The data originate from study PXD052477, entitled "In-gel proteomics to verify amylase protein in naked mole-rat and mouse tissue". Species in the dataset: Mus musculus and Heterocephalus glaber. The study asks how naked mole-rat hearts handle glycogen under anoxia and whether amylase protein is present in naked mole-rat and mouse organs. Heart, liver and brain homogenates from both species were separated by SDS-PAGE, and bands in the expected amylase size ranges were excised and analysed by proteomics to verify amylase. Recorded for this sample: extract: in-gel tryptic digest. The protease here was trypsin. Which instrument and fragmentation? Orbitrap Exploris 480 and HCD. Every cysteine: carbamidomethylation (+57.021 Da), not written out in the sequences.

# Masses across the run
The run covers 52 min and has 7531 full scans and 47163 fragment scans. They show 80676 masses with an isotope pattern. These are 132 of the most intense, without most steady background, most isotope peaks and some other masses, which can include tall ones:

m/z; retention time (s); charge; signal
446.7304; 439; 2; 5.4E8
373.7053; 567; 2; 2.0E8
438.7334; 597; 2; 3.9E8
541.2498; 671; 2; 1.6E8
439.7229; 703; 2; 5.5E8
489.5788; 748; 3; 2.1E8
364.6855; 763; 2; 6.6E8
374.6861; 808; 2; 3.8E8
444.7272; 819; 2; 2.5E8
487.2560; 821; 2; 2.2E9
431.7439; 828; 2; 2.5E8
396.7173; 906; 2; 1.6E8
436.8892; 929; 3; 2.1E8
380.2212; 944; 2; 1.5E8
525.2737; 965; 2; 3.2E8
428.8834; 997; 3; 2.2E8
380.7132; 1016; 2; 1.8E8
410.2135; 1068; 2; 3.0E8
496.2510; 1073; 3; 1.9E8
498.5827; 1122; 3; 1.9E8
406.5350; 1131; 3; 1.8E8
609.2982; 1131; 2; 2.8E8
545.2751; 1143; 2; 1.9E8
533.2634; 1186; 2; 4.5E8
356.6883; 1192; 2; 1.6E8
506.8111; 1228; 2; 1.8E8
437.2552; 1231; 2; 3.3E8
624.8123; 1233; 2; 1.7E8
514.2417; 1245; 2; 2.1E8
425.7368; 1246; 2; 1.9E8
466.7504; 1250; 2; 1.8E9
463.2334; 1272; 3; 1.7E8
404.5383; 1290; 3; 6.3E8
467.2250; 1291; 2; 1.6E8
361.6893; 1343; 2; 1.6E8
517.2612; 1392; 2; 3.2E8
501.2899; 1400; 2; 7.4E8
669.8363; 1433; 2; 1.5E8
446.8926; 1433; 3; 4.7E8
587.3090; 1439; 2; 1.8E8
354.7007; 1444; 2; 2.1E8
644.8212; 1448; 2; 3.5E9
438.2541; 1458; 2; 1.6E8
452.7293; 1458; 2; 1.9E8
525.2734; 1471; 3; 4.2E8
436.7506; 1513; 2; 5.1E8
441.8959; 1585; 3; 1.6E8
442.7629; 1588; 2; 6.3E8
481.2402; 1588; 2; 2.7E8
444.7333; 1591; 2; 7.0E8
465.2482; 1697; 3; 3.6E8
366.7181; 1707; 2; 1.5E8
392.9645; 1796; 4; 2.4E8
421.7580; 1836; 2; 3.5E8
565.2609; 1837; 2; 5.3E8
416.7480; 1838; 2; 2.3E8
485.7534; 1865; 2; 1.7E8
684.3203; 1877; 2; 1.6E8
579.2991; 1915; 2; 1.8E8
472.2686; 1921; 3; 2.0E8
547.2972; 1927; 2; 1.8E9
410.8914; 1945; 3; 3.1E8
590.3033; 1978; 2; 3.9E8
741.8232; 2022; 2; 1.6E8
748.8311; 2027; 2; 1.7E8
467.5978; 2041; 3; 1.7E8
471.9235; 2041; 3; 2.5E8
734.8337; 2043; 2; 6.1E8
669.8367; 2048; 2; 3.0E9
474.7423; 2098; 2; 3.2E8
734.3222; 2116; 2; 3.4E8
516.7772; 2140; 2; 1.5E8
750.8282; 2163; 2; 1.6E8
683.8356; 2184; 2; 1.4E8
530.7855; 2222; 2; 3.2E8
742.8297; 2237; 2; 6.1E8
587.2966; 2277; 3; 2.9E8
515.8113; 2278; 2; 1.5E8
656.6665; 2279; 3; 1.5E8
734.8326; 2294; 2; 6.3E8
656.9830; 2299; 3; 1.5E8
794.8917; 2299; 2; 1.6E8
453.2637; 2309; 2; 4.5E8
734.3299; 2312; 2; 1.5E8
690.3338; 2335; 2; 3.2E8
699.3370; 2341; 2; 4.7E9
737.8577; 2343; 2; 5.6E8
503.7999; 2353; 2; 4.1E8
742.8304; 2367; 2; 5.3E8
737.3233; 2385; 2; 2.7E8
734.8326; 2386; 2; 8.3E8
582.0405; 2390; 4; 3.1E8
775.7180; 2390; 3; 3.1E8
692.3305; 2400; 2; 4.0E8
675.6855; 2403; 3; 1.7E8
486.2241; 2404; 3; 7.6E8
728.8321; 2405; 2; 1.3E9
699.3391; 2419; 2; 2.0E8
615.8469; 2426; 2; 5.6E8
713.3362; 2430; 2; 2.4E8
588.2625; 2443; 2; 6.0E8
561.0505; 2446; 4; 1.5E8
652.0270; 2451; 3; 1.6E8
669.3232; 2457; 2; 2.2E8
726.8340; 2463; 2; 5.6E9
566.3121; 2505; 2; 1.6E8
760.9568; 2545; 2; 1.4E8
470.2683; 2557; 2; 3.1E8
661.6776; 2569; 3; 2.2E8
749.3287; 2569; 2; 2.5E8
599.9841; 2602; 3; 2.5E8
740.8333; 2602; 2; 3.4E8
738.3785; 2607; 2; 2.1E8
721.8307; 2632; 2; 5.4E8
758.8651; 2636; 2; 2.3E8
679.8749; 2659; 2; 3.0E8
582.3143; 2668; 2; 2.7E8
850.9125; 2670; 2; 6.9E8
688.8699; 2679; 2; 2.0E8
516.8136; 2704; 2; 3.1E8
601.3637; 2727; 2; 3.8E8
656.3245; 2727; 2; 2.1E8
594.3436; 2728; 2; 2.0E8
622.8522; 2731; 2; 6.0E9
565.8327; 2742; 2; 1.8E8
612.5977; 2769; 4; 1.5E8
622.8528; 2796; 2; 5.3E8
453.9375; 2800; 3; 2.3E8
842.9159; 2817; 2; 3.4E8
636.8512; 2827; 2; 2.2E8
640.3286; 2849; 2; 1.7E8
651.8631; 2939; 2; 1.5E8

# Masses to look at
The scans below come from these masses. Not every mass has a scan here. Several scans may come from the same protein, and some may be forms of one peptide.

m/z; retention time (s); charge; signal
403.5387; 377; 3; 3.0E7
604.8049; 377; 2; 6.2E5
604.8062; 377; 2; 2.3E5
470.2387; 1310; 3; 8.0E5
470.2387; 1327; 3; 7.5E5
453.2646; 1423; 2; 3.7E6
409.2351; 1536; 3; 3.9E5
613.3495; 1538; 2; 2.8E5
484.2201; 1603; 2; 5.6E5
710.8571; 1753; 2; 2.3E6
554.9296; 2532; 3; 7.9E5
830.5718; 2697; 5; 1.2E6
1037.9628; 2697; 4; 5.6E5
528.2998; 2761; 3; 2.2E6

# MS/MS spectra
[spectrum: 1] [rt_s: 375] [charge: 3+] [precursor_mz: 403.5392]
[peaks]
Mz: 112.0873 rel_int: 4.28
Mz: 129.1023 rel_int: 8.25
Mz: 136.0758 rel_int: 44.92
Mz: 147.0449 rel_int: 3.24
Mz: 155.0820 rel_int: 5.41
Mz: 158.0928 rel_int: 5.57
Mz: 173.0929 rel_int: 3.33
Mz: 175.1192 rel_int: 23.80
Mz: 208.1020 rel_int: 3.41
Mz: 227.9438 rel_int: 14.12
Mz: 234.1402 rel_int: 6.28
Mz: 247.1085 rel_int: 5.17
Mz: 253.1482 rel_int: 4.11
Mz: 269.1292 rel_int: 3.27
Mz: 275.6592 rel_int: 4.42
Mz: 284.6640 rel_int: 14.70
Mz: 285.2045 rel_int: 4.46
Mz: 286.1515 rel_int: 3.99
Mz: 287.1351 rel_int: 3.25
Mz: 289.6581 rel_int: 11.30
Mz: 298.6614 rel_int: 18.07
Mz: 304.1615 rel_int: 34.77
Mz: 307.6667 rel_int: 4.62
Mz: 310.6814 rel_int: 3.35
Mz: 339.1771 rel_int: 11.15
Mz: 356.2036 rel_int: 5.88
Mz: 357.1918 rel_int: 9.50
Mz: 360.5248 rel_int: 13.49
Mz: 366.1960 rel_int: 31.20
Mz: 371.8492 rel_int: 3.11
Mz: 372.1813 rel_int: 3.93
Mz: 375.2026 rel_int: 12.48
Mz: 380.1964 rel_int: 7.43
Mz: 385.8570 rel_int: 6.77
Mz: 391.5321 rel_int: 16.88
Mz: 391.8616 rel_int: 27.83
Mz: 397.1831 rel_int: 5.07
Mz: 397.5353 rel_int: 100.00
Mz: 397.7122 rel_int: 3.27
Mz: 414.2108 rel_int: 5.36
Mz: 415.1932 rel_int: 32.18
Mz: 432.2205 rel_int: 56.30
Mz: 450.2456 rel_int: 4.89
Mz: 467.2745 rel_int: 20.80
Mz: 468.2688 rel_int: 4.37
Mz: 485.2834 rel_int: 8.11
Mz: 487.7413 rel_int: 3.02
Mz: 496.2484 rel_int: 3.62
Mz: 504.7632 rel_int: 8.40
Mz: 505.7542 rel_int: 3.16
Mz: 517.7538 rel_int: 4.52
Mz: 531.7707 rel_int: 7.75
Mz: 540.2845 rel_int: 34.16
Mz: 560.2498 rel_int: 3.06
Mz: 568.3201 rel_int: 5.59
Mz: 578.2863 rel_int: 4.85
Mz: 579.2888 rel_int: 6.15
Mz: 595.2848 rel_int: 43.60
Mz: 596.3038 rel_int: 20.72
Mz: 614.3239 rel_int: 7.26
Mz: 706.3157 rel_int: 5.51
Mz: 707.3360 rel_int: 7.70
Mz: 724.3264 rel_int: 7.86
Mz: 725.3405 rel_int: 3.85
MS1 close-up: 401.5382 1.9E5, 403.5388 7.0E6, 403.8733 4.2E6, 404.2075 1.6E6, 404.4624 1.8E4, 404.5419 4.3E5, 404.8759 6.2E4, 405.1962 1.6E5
Interpretation: EARKEYQER
Posterior probability: 99%
Source protein: Sulfurtransferase (Tst, A0AAX6P8G5, Heterocephalus glaber)
Peak assignments:
imm(R-NH3): 112.0873
imm(Y): 136.0758
y1-NH3: 158.0928
a2: 173.0929
y1: 175.1192
y3-NH3++: 208.1020
b4-H2O++: 234.1402
int RK: 285.2045
y2-H2O: 286.1515
y2-NH3: 287.1351
b5-H2O++: 298.6614
y2: 304.1615
b5++: 307.6667
b3-H2O: 339.1771
b3: 357.1918
y8+++: 360.5248
b6-H2O++: 380.1964
precursor-H2O+++: 397.5353
y3-H2O: 414.2108
y3-NH3: 415.1932
y3: 432.2205
b4-H2O: 467.2745
b4: 485.2834
y7-NH3++: 496.2484
y7++: 504.7632
b8++: 517.7538
y8-NH3++: 531.7707
y8++: 540.2845
y4: 595.2848
b5: 614.3239
y5-H2O: 706.3157
y5: 724.3264

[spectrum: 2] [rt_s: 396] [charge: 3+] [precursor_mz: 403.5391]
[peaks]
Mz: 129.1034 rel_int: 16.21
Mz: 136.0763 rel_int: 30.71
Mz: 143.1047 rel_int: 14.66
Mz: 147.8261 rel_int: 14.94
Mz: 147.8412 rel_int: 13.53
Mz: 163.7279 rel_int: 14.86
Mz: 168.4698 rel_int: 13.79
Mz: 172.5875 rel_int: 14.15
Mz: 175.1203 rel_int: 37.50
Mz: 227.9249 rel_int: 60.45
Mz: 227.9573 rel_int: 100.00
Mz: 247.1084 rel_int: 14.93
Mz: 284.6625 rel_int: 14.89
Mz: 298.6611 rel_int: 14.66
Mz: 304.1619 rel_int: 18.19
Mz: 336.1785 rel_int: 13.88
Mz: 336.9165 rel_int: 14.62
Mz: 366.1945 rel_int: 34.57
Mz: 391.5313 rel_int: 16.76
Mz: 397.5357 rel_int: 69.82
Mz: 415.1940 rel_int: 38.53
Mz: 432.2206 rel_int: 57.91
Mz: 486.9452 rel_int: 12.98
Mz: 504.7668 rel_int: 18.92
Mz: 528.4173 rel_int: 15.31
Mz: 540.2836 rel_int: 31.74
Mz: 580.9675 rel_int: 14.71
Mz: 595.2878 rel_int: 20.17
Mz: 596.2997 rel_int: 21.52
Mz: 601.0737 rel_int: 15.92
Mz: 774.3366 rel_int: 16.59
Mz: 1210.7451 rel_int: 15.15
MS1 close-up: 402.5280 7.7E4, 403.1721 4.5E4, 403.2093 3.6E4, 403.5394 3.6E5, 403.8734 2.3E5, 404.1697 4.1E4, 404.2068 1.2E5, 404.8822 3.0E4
The same precursor as scan 1 and at about the same time. The peaks in common include that scan's y1, y2, y3, y4, y7++ and y8++.
Interpretation: EARKEYQER
Posterior probability: 99%
Source protein: Sulfurtransferase (Tst, A0AAX6P8G5, Heterocephalus glaber)
Peak assignments:
imm(Y): 136.0763
y1: 175.1203
b5-H2O++: 298.6611
y2: 304.1619
precursor-H2O+++: 397.5357
y3-NH3: 415.1940
y3: 432.2206
y7++: 504.7668
y8++: 540.2836
y4: 595.2878

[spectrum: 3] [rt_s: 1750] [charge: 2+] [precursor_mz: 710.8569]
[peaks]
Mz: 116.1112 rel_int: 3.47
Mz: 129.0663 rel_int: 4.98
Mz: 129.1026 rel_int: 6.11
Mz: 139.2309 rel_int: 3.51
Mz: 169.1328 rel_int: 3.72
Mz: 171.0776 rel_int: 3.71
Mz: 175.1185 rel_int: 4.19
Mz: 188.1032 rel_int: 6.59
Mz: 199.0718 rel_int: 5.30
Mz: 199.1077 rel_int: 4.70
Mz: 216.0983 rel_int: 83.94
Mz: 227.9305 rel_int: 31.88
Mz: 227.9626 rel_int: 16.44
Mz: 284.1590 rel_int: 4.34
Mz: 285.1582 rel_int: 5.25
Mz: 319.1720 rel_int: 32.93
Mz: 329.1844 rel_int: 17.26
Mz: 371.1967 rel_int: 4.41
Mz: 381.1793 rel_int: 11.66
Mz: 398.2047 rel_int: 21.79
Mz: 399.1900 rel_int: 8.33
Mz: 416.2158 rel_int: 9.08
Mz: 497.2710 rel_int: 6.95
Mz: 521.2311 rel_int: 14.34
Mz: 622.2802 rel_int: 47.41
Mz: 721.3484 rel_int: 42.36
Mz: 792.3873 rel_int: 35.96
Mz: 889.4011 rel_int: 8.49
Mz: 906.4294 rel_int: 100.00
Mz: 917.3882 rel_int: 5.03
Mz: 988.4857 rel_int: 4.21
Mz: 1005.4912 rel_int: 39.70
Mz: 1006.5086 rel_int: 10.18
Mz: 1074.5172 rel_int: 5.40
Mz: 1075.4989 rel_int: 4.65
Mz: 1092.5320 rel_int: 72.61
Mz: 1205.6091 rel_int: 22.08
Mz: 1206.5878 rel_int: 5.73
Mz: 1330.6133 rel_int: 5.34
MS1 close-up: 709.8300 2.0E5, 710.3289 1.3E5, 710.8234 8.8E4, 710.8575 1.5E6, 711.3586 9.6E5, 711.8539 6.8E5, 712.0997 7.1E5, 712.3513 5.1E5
Interpretation: TNLSVNAVTSDGSR
Posterior probability: 99%
Source protein: Dehydrogenase/reductase SDR family member 7B (Dhrs7b, A0AAX6Q935, Heterocephalus glaber)
Peak assignments:
y1: 175.1185
a2: 188.1032
b2-NH3: 199.0718
b2: 216.0983
int VNA: 285.1582
y3: 319.1720
b3: 329.1844
b4-H2O: 398.2047
b4-NH3: 399.1900
b4: 416.2158
b5-H2O: 497.2710
y5: 521.2311
y6: 622.2802
y7: 721.3484
y8: 792.3873
y9-NH3: 889.4011
y9: 906.4294
y10-NH3: 988.4857
y10: 1005.4912
y11-H2O: 1074.5172
y11-NH3: 1075.4989
y11: 1092.5320
y12: 1205.6091

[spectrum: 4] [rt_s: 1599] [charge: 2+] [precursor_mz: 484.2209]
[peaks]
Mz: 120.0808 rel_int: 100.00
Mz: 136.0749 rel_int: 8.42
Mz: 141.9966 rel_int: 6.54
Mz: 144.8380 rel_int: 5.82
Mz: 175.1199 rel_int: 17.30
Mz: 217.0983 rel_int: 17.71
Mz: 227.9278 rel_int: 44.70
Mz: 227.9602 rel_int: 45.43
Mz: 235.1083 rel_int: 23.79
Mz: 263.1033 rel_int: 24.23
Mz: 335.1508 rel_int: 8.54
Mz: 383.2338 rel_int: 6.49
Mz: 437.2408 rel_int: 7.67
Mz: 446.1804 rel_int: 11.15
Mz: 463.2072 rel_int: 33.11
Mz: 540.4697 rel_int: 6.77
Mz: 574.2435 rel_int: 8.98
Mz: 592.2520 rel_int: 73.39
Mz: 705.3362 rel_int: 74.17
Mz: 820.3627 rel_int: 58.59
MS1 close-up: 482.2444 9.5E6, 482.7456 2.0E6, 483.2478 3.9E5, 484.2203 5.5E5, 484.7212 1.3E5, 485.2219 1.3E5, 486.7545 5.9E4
Interpretation: FDIEQCR
Posterior probability: 99%
Source protein: Sulfurtransferase (Tst, A0AAX6P8G5, Heterocephalus glaber)
Peak assignments:
imm(F): 120.0808
y1: 175.1199
a2: 235.1083
b2: 263.1033
y2: 335.1508
y3-NH3: 446.1804
y3: 463.2072
y4-H2O: 574.2435
y4: 592.2520
y5: 705.3362
y6: 820.3627

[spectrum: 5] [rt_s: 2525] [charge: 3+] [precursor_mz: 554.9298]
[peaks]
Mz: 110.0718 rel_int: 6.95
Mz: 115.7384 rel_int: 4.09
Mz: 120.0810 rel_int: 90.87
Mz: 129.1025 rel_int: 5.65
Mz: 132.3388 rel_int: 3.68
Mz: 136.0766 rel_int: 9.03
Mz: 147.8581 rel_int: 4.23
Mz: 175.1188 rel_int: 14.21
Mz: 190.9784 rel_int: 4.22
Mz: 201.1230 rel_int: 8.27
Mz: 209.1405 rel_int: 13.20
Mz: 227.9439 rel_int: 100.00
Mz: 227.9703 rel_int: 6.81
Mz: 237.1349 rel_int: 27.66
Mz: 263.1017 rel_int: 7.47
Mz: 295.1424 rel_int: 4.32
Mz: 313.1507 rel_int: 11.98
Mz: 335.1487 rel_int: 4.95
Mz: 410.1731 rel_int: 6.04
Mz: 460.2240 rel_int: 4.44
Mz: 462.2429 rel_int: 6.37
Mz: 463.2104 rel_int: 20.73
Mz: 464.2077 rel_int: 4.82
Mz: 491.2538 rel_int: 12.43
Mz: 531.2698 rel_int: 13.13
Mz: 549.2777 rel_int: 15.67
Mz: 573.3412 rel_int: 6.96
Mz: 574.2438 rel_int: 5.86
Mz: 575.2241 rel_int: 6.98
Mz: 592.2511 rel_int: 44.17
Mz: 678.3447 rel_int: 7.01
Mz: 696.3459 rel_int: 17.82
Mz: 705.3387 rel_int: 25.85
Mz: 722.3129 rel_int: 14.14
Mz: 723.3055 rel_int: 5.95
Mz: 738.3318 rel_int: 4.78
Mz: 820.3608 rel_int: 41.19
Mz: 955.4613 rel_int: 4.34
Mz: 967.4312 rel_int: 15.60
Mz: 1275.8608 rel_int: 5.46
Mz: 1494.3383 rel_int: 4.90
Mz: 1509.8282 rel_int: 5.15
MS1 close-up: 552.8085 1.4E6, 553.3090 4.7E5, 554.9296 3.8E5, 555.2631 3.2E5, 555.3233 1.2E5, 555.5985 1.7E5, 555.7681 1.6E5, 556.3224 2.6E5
Compared with scan 4, this peptide measures about 695.34 Da heavier. Recurring here: scan 4's y1, y2, y3, y4, y5 and y6.
Interpretation: HVPGASFFDIEQCR
Posterior probability: 99%
Source protein: Sulfurtransferase (Tst, A0AAX6P8G5, Heterocephalus glaber)
Peak assignments:
imm(H): 110.0718
imm(F): 120.0810
y1: 175.1188
a2: 209.1405
b2: 237.1349
int FD: 263.1017
int FF: 295.1424
int PGAS: 313.1507
y2: 335.1487
int FFD: 410.1731
b5: 462.2429
y3: 463.2104
b6-H2O: 531.2698
b6: 549.2777
y4-H2O: 574.2438
y4-NH3: 575.2241
y4: 592.2511
b7: 696.3459
y5: 705.3387
y6: 820.3608
y7: 967.4312

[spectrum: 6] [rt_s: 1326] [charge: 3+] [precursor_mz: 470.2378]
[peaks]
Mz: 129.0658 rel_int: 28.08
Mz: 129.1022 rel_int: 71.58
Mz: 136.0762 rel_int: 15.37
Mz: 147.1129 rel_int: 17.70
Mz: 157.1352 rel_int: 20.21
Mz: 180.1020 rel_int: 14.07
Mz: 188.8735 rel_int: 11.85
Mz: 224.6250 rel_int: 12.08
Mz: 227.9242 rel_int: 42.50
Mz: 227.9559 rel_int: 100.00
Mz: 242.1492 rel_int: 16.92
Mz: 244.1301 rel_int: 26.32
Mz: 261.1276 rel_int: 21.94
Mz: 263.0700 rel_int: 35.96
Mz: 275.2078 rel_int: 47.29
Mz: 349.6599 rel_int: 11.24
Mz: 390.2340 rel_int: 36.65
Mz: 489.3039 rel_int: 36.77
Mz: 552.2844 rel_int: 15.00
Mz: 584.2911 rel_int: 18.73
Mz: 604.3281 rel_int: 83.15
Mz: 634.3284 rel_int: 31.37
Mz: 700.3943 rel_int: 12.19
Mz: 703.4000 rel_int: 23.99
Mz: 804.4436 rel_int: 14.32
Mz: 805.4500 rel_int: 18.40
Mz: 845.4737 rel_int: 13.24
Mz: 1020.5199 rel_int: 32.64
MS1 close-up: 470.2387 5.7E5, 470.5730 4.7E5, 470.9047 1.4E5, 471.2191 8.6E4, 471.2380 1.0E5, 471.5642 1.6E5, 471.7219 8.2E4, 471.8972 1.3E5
Interpretation: GAIM(ox)DTTVDVDKK
Posterior probability: 99%
Source protein: Dehydrogenase/reductase SDR family member 7B (Dhrs7b, A0AAX6Q935, Heterocephalus glaber)
Peak assignments:
b2: 129.0658
y1-H2O: 129.1022
y1: 147.1129
b3: 242.1492
int DK: 244.1301
int IM(ox): 261.1276
int M(ox)D: 263.0700
y2: 275.2078
y3: 390.2340
y4: 489.3039
y5: 604.3281
y6: 703.4000
y7: 804.4436
y9: 1020.5199

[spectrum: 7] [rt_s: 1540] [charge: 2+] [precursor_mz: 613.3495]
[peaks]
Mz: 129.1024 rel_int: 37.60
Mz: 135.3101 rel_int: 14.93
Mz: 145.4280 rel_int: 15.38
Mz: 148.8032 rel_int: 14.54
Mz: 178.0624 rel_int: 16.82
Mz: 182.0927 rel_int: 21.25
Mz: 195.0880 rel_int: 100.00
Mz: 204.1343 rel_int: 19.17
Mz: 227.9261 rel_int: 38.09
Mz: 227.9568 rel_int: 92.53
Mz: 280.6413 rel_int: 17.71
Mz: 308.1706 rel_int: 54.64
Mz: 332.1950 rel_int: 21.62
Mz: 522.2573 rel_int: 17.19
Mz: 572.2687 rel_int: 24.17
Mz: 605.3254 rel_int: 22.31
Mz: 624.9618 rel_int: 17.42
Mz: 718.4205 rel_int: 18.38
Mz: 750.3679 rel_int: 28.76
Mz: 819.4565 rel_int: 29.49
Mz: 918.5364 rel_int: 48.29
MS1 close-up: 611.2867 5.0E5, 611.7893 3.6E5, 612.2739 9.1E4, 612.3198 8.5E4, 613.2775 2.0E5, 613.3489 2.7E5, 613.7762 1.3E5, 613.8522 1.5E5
Interpretation: GHIVTISSVQGK
Posterior probability: 99%
Source protein: Dehydrogenase/reductase SDR family member 7B (Dhrs7b, A0AAX6Q935, Heterocephalus glaber)
Peak assignments:
y1-H2O: 129.1024
b2: 195.0880
y2: 204.1343
b3: 308.1706
y3: 332.1950
y6: 605.3254
y7: 718.4205
y8: 819.4565
y9: 918.5364

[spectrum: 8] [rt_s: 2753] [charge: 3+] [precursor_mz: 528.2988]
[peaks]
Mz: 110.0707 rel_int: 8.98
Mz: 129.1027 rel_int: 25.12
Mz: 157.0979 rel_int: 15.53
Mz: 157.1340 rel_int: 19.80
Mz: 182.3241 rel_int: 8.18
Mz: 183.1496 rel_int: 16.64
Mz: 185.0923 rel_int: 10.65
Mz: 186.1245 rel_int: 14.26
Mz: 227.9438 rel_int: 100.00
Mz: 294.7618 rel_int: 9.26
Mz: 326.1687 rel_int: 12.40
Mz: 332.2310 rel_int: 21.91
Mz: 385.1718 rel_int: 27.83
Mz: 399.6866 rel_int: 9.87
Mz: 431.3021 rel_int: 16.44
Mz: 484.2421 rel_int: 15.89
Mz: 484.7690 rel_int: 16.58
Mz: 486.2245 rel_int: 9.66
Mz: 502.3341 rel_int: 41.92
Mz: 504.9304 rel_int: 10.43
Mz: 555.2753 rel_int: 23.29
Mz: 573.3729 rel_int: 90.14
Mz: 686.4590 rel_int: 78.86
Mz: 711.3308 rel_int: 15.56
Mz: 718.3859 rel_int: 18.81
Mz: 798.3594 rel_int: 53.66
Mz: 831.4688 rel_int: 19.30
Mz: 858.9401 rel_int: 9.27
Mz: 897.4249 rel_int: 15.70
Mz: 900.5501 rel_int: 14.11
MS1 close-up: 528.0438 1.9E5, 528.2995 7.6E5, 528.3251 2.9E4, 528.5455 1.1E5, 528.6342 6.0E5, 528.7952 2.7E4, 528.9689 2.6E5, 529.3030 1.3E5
Interpretation: SPAEVAQDVLAAVGKK
Posterior probability: 98%
Source protein: Dehydrogenase/reductase SDR family member 7B (Dhrs7b, A0AAX6Q935, Heterocephalus glaber)
Peak assignments:
y1-H2O: 129.1027
a2: 157.0979
b2: 185.0923
int GK: 186.1245
y3: 332.2310
b4: 385.1718
y4: 431.3021
b5: 484.2421
y5: 502.3341
b6: 555.2753
y6: 573.3729
y7: 686.4590
b8: 798.3594
b9: 897.4249
y9: 900.5501

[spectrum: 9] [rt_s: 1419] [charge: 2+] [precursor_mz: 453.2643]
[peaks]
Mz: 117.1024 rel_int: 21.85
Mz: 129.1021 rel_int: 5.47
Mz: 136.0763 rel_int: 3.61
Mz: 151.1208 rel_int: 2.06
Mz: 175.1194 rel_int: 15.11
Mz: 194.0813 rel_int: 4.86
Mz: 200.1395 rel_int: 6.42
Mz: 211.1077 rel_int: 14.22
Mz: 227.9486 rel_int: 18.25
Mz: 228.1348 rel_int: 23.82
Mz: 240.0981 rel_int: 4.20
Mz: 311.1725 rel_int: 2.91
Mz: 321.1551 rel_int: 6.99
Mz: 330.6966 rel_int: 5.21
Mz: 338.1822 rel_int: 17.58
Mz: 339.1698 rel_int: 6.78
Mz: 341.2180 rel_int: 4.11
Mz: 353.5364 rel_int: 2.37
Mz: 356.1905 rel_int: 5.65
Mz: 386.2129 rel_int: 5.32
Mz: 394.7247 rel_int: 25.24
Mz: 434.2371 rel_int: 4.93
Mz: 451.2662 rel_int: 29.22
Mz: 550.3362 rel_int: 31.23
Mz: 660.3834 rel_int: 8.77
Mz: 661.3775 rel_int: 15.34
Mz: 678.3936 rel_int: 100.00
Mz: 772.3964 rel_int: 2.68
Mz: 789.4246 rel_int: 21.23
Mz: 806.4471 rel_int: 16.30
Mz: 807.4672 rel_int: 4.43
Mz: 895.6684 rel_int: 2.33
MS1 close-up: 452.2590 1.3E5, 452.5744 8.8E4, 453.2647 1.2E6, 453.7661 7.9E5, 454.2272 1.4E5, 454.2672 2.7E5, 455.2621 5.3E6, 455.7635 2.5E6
Interpretation: VQQVLYR
Posterior probability: 99%
Source protein: Sulfurtransferase (Tst, A0AAX6P8G5, Heterocephalus glaber)
Peak assignments:
imm(Y): 136.0763
y1: 175.1194
a2: 200.1395
b2-NH3: 211.1077
b2: 228.1348
y2-NH3: 321.1551
y2: 338.1822
b3-NH3: 339.1698
int QVL: 341.2180
b3: 356.1905
y3-NH3: 434.2371
y3: 451.2662
y4: 550.3362
y5: 678.3936
y6-NH3: 789.4246
y6: 806.4471

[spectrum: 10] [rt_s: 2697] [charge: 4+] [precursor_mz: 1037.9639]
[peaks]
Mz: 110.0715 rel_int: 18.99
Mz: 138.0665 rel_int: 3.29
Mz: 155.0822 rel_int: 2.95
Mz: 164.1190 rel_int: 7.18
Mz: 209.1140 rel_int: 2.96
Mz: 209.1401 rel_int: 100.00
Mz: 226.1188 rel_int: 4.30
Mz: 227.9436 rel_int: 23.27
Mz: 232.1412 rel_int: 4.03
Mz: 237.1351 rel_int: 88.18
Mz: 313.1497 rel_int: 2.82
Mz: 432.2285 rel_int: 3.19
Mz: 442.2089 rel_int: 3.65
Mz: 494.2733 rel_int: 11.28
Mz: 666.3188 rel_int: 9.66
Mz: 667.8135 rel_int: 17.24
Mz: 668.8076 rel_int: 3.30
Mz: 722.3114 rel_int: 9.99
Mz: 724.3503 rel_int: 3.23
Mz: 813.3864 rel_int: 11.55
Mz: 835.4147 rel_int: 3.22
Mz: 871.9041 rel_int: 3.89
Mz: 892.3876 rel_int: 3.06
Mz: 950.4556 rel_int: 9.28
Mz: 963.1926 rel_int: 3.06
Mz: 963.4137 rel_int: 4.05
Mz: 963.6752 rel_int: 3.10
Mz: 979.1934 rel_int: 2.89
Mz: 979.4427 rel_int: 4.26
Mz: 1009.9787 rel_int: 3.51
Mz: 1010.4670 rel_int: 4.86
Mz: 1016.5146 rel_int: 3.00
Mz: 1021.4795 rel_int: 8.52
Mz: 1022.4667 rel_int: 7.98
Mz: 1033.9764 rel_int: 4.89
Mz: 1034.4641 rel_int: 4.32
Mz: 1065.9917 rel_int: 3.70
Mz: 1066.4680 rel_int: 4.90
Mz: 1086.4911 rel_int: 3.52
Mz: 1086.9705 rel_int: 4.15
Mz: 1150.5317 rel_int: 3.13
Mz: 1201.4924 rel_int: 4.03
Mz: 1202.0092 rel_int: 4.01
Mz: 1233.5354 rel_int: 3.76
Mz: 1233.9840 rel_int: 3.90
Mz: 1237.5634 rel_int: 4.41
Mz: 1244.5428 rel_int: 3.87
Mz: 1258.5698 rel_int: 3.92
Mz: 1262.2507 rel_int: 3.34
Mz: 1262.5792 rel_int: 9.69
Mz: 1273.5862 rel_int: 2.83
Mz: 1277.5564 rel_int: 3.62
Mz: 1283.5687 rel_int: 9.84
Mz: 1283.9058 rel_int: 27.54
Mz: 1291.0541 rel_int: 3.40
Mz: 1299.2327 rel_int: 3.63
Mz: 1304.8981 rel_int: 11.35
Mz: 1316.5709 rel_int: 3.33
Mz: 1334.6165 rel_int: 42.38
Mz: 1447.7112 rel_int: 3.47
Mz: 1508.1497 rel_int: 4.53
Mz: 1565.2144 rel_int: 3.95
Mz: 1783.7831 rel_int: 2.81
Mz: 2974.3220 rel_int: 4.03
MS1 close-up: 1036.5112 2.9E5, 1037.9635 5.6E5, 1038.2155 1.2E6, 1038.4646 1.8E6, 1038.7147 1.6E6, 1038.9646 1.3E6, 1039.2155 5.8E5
Interpretation: HVPGASFFDIEQCRDTASPYEM(ox)M(ox)LPSEAHFGDYVGR
Posterior probability: 90%
Source protein: Sulfurtransferase (Tst, A0AAX6P8G5, Heterocephalus glaber)
Peak assignments:
imm(H): 110.0715
int PG: 155.0822
a2: 209.1401
int PGA: 226.1188
y2: 232.1412
b2: 237.1351
int PGAS: 313.1497
y4: 494.2733
y6: 666.3188
y12++: 667.8135
y13++: 724.3503
y7: 813.3864
y8: 950.4556
y9: 1021.4795
y10: 1150.5317
y11: 1237.5634
y22-NH3++: 1244.5428
y34+++: 1304.8981
y12: 1334.6165
y13: 1447.7112

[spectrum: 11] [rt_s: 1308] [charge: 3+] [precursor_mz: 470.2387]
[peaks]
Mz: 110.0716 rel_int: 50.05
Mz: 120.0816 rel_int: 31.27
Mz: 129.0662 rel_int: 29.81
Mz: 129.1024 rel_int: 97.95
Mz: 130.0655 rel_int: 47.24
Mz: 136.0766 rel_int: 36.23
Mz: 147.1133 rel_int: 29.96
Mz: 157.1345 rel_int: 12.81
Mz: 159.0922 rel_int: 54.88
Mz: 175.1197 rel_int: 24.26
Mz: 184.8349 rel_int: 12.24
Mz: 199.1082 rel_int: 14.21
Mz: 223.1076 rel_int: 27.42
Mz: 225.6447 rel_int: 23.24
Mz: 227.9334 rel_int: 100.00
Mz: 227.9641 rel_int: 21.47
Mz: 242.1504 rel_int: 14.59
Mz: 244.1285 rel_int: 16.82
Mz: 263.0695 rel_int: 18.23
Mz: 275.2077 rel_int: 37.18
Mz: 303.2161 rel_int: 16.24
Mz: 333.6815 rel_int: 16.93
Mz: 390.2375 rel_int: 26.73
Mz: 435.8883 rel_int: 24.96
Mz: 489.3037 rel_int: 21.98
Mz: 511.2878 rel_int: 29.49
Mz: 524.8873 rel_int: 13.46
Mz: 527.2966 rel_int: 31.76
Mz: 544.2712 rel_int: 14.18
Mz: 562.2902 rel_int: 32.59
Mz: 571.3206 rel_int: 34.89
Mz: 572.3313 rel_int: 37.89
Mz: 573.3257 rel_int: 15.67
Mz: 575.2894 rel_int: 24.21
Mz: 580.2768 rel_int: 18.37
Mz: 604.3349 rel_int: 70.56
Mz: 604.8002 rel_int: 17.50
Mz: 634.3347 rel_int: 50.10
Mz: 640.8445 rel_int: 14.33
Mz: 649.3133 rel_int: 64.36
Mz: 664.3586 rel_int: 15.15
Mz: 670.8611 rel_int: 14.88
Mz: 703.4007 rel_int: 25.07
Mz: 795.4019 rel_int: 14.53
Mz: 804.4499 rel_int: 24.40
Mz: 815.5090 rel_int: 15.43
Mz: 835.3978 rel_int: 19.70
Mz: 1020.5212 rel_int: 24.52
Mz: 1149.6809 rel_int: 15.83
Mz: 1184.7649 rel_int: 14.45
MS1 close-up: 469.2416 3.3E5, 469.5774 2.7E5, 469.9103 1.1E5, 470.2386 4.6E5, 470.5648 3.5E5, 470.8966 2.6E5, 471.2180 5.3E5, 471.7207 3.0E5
Same precursor as scan 6 and at about the same time. Shared peaks include that scan's y1, y2, y3, y4, y5, y6, y7 and y9.
Interpretation: GAIM(ox)DTTVDVDKK
Posterior probability: 99%
Source protein: Dehydrogenase/reductase SDR family member 7B (Dhrs7b, A0AAX6Q935, Heterocephalus glaber)
Peak assignments:
b2: 129.0662
y1-H2O: 129.1024
y1: 147.1133
b3: 242.1504
y2: 275.2077
y3: 390.2375
y4: 489.3037
y5: 604.3349
y6: 703.4007
y7: 804.4499
y9: 1020.5212

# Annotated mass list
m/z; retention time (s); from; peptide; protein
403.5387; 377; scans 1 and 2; EARKEYQER; Tst
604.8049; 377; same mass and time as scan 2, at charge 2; EARKEYQER; Tst
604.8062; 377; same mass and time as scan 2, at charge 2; EARKEYQER; Tst
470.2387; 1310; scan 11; GAIM(ox)DTTVDVDKK; Dhrs7b
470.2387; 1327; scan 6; GAIM(ox)DTTVDVDKK; Dhrs7b
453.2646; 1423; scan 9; VQQVLYR; Tst
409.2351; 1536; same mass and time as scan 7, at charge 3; GHIVTISSVQGK; Dhrs7b
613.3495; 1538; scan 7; GHIVTISSVQGK; Dhrs7b
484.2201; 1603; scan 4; FDIEQCR; Tst
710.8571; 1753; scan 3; TNLSVNAVTSDGSR; Dhrs7b
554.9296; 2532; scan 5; HVPGASFFDIEQCR; Tst
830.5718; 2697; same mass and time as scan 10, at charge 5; HVPGASFFDIEQCRDTASPYEM(ox)M(ox)LPSEAHFGDYVGR; Tst
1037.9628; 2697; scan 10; HVPGASFFDIEQCRDTASPYEM(ox)M(ox)LPSEAHFGDYVGR; Tst
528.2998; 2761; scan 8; SPAEVAQDVLAAVGKK; Dhrs7b

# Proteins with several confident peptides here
- Scans 1, 2, 4, 5, 9 and 10: 5 peptides of Sulfurtransferase (Tst, A0AAX6P8G5, Heterocephalus glaber). These scans cover residues 40-46 and 81-125 of its 335 residues.
- Scans 3, 6, 7, 8 and 11: 4 peptides of Dehydrogenase/reductase SDR family member 7B (Dhrs7b, A0AAX6Q935, Heterocephalus glaber). These scans cover residues 149-161, 187-198, 263-276 and 289-304 of its 346 residues.